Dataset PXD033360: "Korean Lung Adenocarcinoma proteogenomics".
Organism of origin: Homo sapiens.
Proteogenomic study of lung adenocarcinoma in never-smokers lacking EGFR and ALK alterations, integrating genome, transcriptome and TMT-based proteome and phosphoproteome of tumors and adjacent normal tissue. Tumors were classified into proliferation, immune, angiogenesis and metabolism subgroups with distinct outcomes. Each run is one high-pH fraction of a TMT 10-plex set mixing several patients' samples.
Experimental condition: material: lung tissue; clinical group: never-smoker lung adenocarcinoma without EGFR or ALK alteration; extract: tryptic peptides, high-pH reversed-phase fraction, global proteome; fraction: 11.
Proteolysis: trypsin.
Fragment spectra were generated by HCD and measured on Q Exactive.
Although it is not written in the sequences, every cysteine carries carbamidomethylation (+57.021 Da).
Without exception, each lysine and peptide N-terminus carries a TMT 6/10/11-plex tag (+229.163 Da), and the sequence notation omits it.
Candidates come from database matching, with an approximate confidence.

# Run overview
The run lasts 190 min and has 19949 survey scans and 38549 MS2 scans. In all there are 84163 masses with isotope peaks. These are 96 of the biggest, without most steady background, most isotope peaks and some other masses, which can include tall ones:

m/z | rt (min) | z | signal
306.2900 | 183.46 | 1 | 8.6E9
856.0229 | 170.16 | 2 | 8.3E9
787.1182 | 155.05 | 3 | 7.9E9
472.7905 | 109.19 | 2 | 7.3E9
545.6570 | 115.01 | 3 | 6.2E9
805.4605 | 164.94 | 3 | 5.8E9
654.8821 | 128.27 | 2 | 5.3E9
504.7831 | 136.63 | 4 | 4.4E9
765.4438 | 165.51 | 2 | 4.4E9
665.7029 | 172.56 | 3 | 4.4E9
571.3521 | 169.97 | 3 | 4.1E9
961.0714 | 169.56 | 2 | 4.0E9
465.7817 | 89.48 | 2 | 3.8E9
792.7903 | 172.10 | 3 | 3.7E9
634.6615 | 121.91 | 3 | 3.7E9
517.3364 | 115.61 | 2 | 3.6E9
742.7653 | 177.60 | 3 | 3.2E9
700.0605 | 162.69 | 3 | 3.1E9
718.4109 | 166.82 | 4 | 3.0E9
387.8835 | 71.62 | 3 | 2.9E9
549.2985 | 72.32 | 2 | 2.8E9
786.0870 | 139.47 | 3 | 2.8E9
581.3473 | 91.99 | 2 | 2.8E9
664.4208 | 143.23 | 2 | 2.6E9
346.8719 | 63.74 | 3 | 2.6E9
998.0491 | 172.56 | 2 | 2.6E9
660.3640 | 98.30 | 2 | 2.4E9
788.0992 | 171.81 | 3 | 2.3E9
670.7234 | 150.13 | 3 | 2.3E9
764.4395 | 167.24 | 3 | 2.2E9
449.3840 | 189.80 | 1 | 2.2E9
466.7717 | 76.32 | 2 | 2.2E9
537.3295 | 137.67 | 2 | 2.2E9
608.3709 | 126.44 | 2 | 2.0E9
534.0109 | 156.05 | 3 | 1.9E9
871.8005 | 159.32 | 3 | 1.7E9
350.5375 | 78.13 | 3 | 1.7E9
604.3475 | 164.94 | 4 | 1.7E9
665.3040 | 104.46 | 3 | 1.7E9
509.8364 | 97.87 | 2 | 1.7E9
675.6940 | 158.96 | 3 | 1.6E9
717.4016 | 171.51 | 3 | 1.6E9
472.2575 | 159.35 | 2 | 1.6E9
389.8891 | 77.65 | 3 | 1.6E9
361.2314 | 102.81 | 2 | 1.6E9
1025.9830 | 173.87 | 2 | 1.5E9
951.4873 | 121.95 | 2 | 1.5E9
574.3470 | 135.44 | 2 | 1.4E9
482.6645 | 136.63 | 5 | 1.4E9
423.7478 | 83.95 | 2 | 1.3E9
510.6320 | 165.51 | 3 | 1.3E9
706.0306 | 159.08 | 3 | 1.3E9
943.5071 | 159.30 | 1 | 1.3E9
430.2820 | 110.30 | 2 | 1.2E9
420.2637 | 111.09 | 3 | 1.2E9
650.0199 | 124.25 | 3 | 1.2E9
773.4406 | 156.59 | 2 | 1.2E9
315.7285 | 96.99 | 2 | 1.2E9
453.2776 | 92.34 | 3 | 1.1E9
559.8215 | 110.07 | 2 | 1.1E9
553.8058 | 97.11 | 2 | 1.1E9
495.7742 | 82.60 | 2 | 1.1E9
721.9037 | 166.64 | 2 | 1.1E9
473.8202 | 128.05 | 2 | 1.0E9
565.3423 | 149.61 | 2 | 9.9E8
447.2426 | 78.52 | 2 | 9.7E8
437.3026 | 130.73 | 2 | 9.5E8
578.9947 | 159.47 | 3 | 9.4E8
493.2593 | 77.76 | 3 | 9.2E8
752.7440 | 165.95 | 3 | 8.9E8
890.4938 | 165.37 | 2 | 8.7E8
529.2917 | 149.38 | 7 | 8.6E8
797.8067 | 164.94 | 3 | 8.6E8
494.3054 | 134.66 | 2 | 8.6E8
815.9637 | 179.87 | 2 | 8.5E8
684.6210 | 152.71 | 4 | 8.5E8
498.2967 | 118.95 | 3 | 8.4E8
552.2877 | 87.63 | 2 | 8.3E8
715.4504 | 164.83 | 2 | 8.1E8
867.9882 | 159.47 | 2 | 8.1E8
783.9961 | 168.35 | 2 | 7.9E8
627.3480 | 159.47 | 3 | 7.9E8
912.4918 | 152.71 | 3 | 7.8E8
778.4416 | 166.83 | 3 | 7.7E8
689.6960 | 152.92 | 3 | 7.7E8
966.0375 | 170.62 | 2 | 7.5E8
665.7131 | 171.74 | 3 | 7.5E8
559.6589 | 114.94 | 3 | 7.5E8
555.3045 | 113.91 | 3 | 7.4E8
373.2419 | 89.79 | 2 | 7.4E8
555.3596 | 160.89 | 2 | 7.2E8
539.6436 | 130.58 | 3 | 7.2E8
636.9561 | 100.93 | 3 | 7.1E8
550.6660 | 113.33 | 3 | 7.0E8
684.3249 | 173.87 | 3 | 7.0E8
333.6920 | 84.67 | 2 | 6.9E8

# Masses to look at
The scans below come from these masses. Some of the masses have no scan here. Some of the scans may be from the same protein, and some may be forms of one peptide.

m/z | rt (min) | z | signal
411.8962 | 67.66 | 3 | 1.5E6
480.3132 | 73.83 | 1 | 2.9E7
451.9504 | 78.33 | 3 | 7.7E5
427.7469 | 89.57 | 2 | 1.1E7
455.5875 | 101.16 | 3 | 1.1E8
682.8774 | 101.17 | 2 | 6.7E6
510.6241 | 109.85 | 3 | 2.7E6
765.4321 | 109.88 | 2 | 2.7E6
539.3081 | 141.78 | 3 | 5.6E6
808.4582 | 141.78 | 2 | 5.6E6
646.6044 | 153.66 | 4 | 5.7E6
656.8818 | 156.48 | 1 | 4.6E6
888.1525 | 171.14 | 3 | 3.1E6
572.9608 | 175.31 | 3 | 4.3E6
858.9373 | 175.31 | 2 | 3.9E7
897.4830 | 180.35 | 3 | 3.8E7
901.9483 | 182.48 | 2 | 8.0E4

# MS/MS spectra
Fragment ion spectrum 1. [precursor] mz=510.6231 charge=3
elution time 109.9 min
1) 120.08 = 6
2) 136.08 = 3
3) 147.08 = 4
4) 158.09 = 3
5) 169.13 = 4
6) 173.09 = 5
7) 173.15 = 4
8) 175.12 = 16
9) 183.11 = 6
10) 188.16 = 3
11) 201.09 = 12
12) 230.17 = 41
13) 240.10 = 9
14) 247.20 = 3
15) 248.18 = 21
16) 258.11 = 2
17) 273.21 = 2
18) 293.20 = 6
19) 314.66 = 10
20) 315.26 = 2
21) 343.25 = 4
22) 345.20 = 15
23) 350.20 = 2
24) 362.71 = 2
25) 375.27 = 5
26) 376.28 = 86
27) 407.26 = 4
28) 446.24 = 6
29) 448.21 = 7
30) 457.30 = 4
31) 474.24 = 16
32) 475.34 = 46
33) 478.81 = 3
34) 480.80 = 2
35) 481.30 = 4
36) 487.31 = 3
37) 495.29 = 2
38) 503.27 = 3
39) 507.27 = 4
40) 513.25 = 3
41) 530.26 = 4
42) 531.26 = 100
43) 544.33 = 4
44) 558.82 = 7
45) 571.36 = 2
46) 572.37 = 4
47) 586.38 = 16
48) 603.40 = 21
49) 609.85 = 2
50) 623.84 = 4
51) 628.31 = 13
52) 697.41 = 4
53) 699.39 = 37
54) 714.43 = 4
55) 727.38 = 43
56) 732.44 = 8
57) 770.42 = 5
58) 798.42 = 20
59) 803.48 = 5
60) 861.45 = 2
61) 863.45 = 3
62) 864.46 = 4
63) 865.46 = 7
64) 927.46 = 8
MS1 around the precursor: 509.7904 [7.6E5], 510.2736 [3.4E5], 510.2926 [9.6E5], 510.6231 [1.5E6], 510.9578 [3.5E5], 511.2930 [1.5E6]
Annotation: 376.28 y1 +K | 475.34 y2 +V | 603.40 y3 +Q | 732.44 y4 +E | 803.48 y5 +A | 345.20 b1 +D | 474.24 b2 +E | 531.26 b3 +G | 628.31 b4 +P | 727.38 b5 +V | 798.42 b6 +A | 927.46 b7 +E | 586.38 y3-NH3 | 714.43 y4-H2O | 513.25 b3-H2O | 446.24 a2 | 503.27 a3 | 699.39 a5 | 770.42 a6 | 173.09 int(AE-CO) | 201.09 int(AE) | 240.10 int(EQ-H2O) | 258.11 int(EQ) | 230.17 whole tag
Call: DEGPVAEQVK
Confidence: 0.99
Not ruled out: none

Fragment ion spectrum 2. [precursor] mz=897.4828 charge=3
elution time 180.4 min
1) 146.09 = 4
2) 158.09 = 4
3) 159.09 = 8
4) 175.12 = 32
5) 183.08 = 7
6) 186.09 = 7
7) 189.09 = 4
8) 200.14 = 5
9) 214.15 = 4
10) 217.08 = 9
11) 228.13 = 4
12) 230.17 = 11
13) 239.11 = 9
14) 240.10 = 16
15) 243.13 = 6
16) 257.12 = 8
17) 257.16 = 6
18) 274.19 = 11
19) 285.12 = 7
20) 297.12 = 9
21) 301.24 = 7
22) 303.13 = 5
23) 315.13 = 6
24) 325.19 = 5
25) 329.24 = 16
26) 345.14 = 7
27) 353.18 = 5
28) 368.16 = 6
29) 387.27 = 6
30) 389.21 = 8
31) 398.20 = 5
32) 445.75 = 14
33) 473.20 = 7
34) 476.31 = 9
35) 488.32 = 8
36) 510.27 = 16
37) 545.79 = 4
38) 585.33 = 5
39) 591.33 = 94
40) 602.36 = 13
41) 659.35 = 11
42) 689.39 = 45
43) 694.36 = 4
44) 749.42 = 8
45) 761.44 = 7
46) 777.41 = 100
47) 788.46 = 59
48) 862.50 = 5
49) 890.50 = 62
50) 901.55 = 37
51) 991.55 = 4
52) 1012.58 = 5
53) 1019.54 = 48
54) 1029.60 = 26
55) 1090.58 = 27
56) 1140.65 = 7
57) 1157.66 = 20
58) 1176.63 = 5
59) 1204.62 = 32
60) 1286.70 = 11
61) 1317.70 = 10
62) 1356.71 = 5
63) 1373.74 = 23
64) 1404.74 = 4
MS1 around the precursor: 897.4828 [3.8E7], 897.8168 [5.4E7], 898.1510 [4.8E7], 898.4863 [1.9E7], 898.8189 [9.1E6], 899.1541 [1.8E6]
Annotation: 175.12 y1 +R | 274.19 y2 +V | 387.27 y3 +L | 488.32 y4 +T | 602.36 y5 +N | 689.39 y6 +S | 788.46 y7 +V | 901.55 y8 +I | 1029.60 y9 +Q | 1157.66 y10 +Q | 1286.70 y11 +E | 1373.74 y12 +S | 329.24 b1 +V | 476.31 b2 +F | 591.33 b3 +D | 777.41 b4 +W | 890.50 b5 +I | 1019.54 b6 +E | 1090.58 b7 +A | 1204.62 b8 +N | 1317.70 b9 +L | 1404.74 b10 +S | 158.09 y1-NH3 | 257.16 y2-NH3 | 585.33 y5-NH3 | 1012.58 y9-NH3 | 1140.65 y10-NH3 | 1356.71 y12-NH3 | 301.24 a1 | 749.42 a4 | 862.50 a5 | 991.55 a6 | 1176.63 a8 | 186.09 int(AN) | 189.09 int(SE-CO) | 200.14 int(NL-CO) | 217.08 int(SE) | 228.13 int(NL) | 243.13 int(IE) | 257.12 int(QQ) | 285.12 int(SNT-H2O) | 297.12 int(EAN-H2O) | 303.13 int(SNT) | 315.13 int(EAN) | 345.14 int(SEQ) | 473.20 int(SEQQ) | 159.09 imm. W | 230.17 whole tag
Call: VFDWIEANLSEQQIVSNTLVR
Confidence: 0.99
Not ruled out: none

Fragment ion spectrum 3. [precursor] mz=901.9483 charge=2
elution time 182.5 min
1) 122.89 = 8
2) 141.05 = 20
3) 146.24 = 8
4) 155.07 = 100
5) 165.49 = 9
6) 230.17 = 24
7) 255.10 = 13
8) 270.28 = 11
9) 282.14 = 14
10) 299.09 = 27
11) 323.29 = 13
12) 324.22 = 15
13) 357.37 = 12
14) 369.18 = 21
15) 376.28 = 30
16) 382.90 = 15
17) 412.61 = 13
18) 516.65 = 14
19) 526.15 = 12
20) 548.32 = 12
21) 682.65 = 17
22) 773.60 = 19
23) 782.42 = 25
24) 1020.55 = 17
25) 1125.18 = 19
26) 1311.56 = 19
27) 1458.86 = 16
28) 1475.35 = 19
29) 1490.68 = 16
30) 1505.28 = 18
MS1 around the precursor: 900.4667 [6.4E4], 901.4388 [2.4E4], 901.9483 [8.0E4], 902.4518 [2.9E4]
Annotation: -
Call: unidentified

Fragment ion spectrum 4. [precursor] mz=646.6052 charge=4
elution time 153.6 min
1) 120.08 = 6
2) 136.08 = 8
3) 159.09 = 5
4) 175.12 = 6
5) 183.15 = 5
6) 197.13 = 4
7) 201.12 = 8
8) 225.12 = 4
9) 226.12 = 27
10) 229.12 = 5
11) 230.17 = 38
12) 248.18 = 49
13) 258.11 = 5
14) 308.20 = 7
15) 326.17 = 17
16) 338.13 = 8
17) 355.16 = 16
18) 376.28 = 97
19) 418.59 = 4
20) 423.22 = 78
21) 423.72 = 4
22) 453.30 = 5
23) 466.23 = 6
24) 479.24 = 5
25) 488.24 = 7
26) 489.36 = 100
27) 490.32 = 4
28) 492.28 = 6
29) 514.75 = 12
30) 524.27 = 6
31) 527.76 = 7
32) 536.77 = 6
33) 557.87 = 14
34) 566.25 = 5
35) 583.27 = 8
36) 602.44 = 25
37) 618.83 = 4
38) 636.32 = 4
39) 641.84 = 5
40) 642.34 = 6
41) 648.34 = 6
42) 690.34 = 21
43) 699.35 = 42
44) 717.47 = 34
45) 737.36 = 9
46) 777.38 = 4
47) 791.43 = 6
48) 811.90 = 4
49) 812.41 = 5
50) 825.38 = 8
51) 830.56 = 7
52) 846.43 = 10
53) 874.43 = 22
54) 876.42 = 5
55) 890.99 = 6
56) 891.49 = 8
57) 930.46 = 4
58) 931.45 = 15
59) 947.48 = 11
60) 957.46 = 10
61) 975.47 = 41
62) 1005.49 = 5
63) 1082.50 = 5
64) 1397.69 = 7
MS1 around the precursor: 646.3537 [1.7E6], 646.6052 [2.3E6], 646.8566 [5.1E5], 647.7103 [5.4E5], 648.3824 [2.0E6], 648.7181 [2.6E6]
Annotation: 376.28 y1 +K | 489.36 y2 +L | 602.44 y3 +I | 717.47 y4 +D | 830.56 y5 +L | 636.32 b4 | 737.36 b5 +T | 874.43 b6 +H | 975.47 b7 +T | 488.24 b7++ | 536.77 b8++ +P | 641.84 b10++ +PL | 1397.69 b11 +D | 699.35 b11++ | 811.90 b13++ +PQ | 876.42 b14++ +E | 957.46 b7-H2O | 479.24 b7-H2O++ | 527.76 b8-H2O++ | 690.34 b11-H2O++ | 846.43 a6 | 947.48 a7 | 201.12 int(LD-CO) | 226.12 int(PQ) | 229.12 int(LD) | 258.11 int(QE) | 308.20 int(PPL) | 326.17 int(PLD) | 355.16 int(PQE) | 423.22 int(PPLD) | 583.27 int(PQELD) | 648.34 int(PPLDPQ) | 120.08 imm. F | 230.17 whole tag | 642.34 b10++ 13C | 812.41 b13++ 13C
Call: GDSFTHTPPLDPQELDILK with an M+2 precursor
Confidence: 0.99
Not ruled out: none

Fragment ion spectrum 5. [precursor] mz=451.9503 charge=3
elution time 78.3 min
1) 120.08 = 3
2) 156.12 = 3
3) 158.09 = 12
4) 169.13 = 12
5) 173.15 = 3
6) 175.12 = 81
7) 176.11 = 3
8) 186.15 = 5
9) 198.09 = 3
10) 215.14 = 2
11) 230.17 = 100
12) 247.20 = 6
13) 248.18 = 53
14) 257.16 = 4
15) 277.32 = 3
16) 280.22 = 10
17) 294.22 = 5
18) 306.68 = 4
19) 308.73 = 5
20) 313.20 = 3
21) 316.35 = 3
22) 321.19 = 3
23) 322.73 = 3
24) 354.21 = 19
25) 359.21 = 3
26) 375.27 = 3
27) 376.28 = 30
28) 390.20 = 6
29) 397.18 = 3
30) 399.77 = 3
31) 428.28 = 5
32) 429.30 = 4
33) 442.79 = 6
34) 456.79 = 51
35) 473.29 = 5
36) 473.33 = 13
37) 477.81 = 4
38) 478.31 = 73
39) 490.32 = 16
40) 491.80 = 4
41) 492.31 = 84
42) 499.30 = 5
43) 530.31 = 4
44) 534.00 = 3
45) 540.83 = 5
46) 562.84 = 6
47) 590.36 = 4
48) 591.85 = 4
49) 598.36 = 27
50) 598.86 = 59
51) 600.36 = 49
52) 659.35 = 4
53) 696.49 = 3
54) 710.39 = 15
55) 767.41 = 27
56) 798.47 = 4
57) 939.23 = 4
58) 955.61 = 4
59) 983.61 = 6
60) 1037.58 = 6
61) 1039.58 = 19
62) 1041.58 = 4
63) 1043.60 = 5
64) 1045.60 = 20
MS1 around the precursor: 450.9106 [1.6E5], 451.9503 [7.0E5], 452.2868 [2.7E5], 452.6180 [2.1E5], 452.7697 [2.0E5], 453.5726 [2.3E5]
Annotation: 175.12 y1 +R | 499.30 y5 | 710.39 y8 +PGG | 767.41 y9 +G | 294.22 b1++ +K | 322.73 b2++ +G | 399.77 b4++ +PG | 428.28 b5++ +G | 456.79 b6++ +G | 983.61 b7 +A | 492.31 b7++ | 540.83 b8++ +P | 590.36 b9++ +V | 158.09 y1-NH3 | 257.16 y2-NH3 | 354.21 y3-NH3 | 955.61 a7 | 230.17 whole tag
Call: KGPGGGAPVR
Confidence: 0.99
Not ruled out: none

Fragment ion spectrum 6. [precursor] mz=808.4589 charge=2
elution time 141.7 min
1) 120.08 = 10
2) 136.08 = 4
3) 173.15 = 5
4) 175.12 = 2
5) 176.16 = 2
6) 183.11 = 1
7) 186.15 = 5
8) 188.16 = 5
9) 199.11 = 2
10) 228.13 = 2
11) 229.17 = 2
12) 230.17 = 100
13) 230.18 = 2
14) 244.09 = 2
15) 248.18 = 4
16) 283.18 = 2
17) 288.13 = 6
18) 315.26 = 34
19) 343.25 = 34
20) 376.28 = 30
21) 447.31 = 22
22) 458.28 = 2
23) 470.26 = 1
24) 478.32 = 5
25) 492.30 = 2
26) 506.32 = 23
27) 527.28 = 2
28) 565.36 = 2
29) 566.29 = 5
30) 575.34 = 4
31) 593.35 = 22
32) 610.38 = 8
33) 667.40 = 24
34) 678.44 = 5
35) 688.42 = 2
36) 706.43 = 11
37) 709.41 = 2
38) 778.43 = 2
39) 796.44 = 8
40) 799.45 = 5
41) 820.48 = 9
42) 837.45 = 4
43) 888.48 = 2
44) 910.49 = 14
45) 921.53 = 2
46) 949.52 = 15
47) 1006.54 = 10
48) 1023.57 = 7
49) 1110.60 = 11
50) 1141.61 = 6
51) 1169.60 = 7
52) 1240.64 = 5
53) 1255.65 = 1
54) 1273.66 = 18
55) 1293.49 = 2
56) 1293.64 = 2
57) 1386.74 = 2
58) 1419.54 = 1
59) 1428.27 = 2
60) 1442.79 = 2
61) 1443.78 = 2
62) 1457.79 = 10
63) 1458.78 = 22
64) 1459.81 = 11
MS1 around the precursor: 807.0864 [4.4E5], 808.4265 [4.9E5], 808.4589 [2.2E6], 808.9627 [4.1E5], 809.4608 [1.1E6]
Annotation: 376.28 y1 +K | 447.31 y2 +A | 610.38 y3 +Y | 667.40 y4 +G | 796.44 y5 +E | 910.49 y6 +N | 1023.57 y7 +L | 1110.60 y8 +S | 1273.66 y9 +Y | 343.25 b1 +I | 506.32 b2 +Y | 593.35 b3 +S | 706.43 b4 +L | 820.48 b5 +N | 949.52 b6 +E | 1006.54 b7 +G | 1169.60 b8 +Y | 1240.64 b9 +A | 778.43 y5-H2O | 1255.65 y9-H2O | 575.34 b3-H2O | 688.42 b4-H2O | 315.26 a1 | 478.32 a2 | 565.36 a3 | 678.44 a4 | 921.53 a6 | 1141.61 a8 | 799.45 p-H2O++ | 228.13 int(LN) | 244.09 int(NE) | 136.08 imm. Y | 230.17 whole tag
Call: IYSLNEGYAK
Confidence: 0.99
Not ruled out: none

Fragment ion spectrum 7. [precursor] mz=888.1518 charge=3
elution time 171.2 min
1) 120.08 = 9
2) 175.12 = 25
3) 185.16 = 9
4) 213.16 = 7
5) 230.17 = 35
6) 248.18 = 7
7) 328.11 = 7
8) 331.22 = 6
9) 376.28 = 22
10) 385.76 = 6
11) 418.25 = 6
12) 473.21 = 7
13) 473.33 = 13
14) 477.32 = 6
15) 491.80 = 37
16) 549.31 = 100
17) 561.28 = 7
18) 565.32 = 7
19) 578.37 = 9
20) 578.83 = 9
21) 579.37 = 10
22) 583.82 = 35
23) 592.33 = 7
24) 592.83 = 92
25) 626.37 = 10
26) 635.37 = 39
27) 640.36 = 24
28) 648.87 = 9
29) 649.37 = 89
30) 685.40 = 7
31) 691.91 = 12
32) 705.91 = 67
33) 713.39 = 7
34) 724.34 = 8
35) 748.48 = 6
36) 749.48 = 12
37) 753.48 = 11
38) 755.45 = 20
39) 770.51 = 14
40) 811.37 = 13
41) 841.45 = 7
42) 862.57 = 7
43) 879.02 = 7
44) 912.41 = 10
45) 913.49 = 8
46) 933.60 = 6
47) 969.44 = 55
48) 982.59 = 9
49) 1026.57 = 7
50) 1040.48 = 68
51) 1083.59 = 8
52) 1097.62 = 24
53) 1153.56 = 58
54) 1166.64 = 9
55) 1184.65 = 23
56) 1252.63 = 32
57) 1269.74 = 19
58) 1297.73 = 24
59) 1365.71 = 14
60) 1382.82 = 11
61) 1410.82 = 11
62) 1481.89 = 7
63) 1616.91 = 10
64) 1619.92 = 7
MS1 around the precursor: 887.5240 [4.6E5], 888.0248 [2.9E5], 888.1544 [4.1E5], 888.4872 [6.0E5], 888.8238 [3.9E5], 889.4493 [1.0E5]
Annotation: 175.12 y1 +R | 561.28 y4 +AWE | 724.34 y5 +Y | 811.37 y6 +S | 969.44 y8 +GT | 1040.48 y9 +A | 1153.56 y10 +L | 1252.63 y11 +V | 1365.71 y12 +L | 770.51 b5 | 385.76 b5++ | 982.59 b7 +PD | 491.80 b7++ | 1097.62 b8 +D | 549.31 b8++ | 1184.65 b9 +S | 592.83 b9++ | 1297.73 b10 +L | 649.37 b10++ | 1410.82 b11 +L | 705.91 b11++ | 755.45 b12++ +V | 473.21 y3-NH3 | 753.48 b5-NH3 | 1166.64 b9-H2O | 583.82 b9-H2O++ | 640.36 b10-H2O++ | 1269.74 a10 | 1382.82 a11 | 185.16 int(LV-CO) | 213.16 int(LV) | 328.11 int(PDD) | 230.17 whole tag
Call: RLSLAPDDSLLVLAGTSYAWER
Confidence: 0.99
Not ruled out: none

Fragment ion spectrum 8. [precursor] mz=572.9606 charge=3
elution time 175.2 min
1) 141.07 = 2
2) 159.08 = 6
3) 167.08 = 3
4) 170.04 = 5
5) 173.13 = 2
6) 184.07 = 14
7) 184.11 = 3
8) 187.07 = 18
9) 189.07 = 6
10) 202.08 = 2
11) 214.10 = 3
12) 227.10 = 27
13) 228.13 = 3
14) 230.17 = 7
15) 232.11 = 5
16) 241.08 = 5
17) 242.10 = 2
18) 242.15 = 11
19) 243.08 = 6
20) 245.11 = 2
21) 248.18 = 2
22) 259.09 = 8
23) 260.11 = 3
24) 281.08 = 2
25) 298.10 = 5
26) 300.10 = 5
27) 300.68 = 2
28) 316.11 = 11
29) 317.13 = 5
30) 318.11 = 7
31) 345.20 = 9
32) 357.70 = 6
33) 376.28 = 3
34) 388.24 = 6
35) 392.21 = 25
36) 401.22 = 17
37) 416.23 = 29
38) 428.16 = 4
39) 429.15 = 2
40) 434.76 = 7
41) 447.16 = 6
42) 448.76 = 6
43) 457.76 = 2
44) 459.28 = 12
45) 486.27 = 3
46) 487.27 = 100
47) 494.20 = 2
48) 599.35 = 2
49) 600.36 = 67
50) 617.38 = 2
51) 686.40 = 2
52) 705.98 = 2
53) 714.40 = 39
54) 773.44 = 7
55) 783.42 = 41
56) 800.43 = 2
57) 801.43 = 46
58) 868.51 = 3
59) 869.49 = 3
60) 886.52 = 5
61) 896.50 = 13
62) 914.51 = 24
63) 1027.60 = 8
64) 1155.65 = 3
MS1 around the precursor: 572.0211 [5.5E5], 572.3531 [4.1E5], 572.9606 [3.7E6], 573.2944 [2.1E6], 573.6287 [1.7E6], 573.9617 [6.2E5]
Annotation: 245.11 y2 +EP | 345.20 b1 +D | 416.23 b2 +A | 487.27 b3 +A | 600.36 b4 +I | 714.40 b5 +N | 801.43 b6 +S | 914.51 b7 +L | 1027.60 b8 +L | 1155.65 b9 +Q | 227.10 y2-H2O | 783.42 b6-H2O | 896.50 b7-H2O | 388.24 a2 | 459.28 a3 | 686.40 a5 | 773.44 a6 | 886.52 a7 | 159.08 int(GE-CO) | 184.07 int(NS-H2O) | 187.07 int(GE) | 189.07 int(MG) | 202.08 int(NS) | 228.13 int(IN) | 232.11 int(QM-CO) | 241.08 int(EE-H2O) | 242.15 int(LQ) | 259.09 int(EE) | 260.11 int(QM) | 298.10 int(GEE-H2O) | 300.10 int(MGE-H2O) | 316.11 int(GEE) | 317.13 int(QMG) | 318.11 int(MGE) | 447.16 int(MGEE) | 230.17 whole tag
Call: DAAINSLLQMGEEP
Confidence: 0.99
Not ruled out: none

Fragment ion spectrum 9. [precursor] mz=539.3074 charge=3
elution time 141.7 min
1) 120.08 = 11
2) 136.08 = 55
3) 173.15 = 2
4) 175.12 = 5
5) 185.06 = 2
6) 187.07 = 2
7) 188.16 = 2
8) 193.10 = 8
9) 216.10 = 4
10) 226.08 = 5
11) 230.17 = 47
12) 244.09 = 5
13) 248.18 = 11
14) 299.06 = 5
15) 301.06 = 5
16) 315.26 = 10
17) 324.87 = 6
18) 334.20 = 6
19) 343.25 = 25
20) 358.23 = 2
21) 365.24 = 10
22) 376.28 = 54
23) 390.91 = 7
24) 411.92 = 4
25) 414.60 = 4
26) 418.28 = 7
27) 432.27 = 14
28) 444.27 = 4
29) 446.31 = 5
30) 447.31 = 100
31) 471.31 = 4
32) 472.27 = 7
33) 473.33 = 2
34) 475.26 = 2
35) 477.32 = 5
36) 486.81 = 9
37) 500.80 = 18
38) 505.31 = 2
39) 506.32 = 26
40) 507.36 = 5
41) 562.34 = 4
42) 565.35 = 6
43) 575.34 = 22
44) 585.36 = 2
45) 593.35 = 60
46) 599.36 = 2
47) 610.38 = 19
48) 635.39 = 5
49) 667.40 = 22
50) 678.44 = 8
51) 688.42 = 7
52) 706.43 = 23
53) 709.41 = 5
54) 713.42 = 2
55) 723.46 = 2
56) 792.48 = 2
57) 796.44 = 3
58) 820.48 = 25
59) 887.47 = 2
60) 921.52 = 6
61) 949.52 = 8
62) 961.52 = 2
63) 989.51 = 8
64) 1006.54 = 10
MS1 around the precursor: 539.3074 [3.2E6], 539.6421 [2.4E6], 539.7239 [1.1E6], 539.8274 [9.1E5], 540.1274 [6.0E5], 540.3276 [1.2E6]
Same neutral mass as scan 6, at another charge and at about the same time. The peaks in common include scan 6's b5, b6, b7, y1, y2, y3, y4 and y5.
Annotation: 376.28 y1 +K | 447.31 y2 +A | 610.38 y3 +Y | 667.40 y4 +G | 334.20 y4++ | 796.44 y5 +E | 343.25 b1 +I | 506.32 b2 +Y | 593.35 b3 +S | 706.43 b4 +L | 820.48 b5 +N | 949.52 b6 +E | 1006.54 b7 +G | 575.34 b3-H2O | 688.42 b4-H2O | 989.51 b7-NH3 | 315.26 a1 | 565.35 a3 | 678.44 a4 | 792.48 a5 | 921.52 a6 | 187.07 int(EG) | 216.10 int(NE-CO) | 226.08 int(NE-H2O) | 244.09 int(NE) | 136.08 imm. Y | 230.17 whole tag
Call: IYSLNEGYAK
Confidence: 0.99
Not ruled out: none

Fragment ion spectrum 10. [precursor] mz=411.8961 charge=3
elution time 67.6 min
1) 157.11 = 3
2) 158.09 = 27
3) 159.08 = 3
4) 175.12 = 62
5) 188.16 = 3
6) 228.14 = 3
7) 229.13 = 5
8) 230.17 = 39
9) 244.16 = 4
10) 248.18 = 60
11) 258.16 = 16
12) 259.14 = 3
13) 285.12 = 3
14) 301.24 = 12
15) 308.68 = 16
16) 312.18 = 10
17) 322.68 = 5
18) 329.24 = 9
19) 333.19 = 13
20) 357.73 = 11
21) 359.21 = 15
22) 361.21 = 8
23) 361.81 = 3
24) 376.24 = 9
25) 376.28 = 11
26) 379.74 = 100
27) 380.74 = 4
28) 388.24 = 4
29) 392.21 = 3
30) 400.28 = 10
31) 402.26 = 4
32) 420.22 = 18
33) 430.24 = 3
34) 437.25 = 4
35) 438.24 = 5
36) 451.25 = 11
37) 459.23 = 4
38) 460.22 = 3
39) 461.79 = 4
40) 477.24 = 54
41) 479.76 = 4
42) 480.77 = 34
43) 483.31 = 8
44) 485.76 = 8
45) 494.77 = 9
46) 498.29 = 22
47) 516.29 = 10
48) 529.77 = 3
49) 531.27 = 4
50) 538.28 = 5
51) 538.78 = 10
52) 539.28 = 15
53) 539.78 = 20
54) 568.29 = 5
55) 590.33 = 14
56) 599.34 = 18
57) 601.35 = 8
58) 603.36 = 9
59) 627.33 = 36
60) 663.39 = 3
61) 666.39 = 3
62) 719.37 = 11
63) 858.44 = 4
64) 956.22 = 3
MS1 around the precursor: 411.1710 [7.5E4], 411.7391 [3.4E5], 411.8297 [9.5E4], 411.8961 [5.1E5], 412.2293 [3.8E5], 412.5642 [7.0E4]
Annotation: 175.12 y1 +R | 333.19 y3 +SA | 420.22 y4 +S | 477.24 y5 +G | 590.33 y6 +L | 719.37 y7 +E | 438.24 y8++ +R | 359.21 b1 +E | 258.16 b2++ +R | 322.68 b3++ +E | 451.25 b6++ +LGS | 494.77 b7++ +S | 157.11 y1-H2O | 158.09 y1-NH3 | 228.14 y2-H2O | 229.13 y2-NH3 | 459.23 y5-H2O | 460.22 y5-NH3 | 858.44 y8-NH3 | 498.29 b2-NH3 | 627.33 b3-NH3 | 485.76 b7-H2O++ | 159.08 int(SA) | 230.17 whole tag
Call: ERELGSSAR
Confidence: 0.99
Not ruled out: none

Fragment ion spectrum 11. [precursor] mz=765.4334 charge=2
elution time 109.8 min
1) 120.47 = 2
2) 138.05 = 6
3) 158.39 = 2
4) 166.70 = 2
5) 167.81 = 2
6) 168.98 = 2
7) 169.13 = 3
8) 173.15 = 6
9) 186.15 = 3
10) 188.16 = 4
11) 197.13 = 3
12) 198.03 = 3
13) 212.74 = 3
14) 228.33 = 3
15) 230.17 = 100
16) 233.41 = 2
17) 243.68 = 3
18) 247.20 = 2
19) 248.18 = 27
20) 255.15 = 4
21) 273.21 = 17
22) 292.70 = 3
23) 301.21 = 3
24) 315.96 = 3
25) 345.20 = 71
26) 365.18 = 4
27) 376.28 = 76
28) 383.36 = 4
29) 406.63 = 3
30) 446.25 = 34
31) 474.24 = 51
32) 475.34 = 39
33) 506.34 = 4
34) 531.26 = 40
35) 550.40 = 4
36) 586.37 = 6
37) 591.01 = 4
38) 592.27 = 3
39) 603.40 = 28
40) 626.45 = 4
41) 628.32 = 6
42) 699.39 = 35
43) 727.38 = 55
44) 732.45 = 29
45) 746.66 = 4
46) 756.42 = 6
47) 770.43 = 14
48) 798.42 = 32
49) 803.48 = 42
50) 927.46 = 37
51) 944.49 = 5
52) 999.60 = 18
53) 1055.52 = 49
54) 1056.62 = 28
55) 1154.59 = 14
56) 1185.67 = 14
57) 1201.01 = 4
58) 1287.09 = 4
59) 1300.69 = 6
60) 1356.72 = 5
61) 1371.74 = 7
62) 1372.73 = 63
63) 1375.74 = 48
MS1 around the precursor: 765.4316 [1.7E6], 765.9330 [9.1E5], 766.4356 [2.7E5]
The same neutral mass as scan 1, in a different charge state and at about the same time. Recurring here: that scan's b5, b6, b7, y1, y2, y3, y4 and y5.
Annotation: 376.28 y1 +K | 475.34 y2 +V | 603.40 y3 +Q | 732.45 y4 +E | 803.48 y5 +A | 999.60 y7 +PV | 1056.62 y8 +G | 1185.67 y9 +E | 345.20 b1 +D | 474.24 b2 +E | 531.26 b3 +G | 628.32 b4 +P | 727.38 b5 +V | 798.42 b6 +A | 927.46 b7 +E | 1055.52 b8 +Q | 1154.59 b9 +V | 586.37 y3-NH3 | 446.25 a2 | 699.39 a5 | 770.43 a6 | 756.42 p-H2O++ | 169.13 int(PV-CO) | 197.13 int(PV) | 230.17 whole tag
Call: DEGPVAEQVK
Confidence: 0.99
Not ruled out: none

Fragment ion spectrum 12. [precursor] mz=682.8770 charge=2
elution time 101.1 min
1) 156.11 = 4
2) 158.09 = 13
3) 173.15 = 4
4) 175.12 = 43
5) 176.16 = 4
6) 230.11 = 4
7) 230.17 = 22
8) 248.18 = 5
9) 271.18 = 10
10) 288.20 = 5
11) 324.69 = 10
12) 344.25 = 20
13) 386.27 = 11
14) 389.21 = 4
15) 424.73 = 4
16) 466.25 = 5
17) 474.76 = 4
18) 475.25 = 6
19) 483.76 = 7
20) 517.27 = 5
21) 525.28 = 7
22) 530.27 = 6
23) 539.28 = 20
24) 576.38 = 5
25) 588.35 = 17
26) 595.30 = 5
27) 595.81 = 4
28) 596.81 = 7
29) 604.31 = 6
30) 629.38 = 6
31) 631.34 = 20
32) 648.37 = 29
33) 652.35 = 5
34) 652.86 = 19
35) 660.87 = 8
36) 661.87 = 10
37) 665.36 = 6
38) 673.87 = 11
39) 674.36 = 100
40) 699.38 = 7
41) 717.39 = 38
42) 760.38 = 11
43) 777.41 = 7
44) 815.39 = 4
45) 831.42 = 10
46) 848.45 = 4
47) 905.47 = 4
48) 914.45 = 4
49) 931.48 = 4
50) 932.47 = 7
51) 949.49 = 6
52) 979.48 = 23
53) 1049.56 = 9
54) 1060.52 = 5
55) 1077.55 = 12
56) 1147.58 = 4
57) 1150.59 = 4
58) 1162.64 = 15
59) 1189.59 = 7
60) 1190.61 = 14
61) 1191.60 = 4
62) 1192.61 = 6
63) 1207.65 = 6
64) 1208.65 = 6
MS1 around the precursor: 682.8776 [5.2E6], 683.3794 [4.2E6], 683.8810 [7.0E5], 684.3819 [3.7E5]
Annotation: 175.12 y1 +R | 288.20 y2 +L | 588.35 y5 +ATQ | 717.39 y6 +E | 979.48 y8 +FD | 386.27 b1 +R | 648.37 b3 +FD | 777.41 b4 +E | 389.21 b4++ | 848.45 b5 +A | 424.73 b5++ | 949.49 b6 +T | 475.25 b6++ | 1077.55 b7 +Q | 539.28 b7++ | 158.09 y1-NH3 | 271.18 y2-NH3 | 699.38 y6-H2O | 815.39 y7-NH3 | 631.34 b3-NH3 | 760.38 b4-NH3 | 831.42 b5-NH3 | 931.48 b6-H2O | 932.47 b6-NH3 | 466.25 b6-H2O++ | 1060.52 b7-NH3 | 530.27 b7-H2O++ | 1049.56 a7 | 673.87 p-H2O++ | 674.36 p-NH3++ | 230.11 int(TQ) | 230.17 whole tag
Call: RFDEATQLR
Confidence: 0.99
Not ruled out: none

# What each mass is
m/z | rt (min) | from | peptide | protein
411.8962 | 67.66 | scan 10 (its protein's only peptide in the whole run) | ERELGSSAR | DCAF8 (rests on one peptide)
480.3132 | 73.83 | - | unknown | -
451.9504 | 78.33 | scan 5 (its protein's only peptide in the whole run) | KGPGGGAPVR | WDTC1 (rests on one peptide)
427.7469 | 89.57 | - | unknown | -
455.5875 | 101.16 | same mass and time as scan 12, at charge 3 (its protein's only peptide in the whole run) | RFDEATQLR | PFKL (rests on one peptide)
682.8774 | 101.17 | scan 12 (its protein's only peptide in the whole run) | RFDEATQLR | PFKL (rests on one peptide)
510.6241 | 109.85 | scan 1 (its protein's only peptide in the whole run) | DEGPVAEQVK | ATXN2L (rests on one peptide)
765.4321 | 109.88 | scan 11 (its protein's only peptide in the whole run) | DEGPVAEQVK | ATXN2L (rests on one peptide)
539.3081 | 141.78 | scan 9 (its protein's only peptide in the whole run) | IYSLNEGYAK | FBP2 (rests on one peptide)
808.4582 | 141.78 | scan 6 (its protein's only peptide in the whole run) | IYSLNEGYAK | FBP2 (rests on one peptide)
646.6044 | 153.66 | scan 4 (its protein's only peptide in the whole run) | GDSFTHTPPLDPQELDILK with an M+2 precursor | EGFR (rests on one peptide)
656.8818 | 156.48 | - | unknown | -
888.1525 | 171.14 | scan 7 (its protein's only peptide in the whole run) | RLSLAPDDSLLVLAGTSYAWER | HAAO (rests on one peptide)
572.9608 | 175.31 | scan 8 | DAAINSLLQMGEEP | TOLLIP
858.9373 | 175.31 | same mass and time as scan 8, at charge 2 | DAAINSLLQMGEEP | TOLLIP
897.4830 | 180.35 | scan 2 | VFDWIEANLSEQQIVSNTLVR | EIF4G1
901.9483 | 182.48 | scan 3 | unknown | -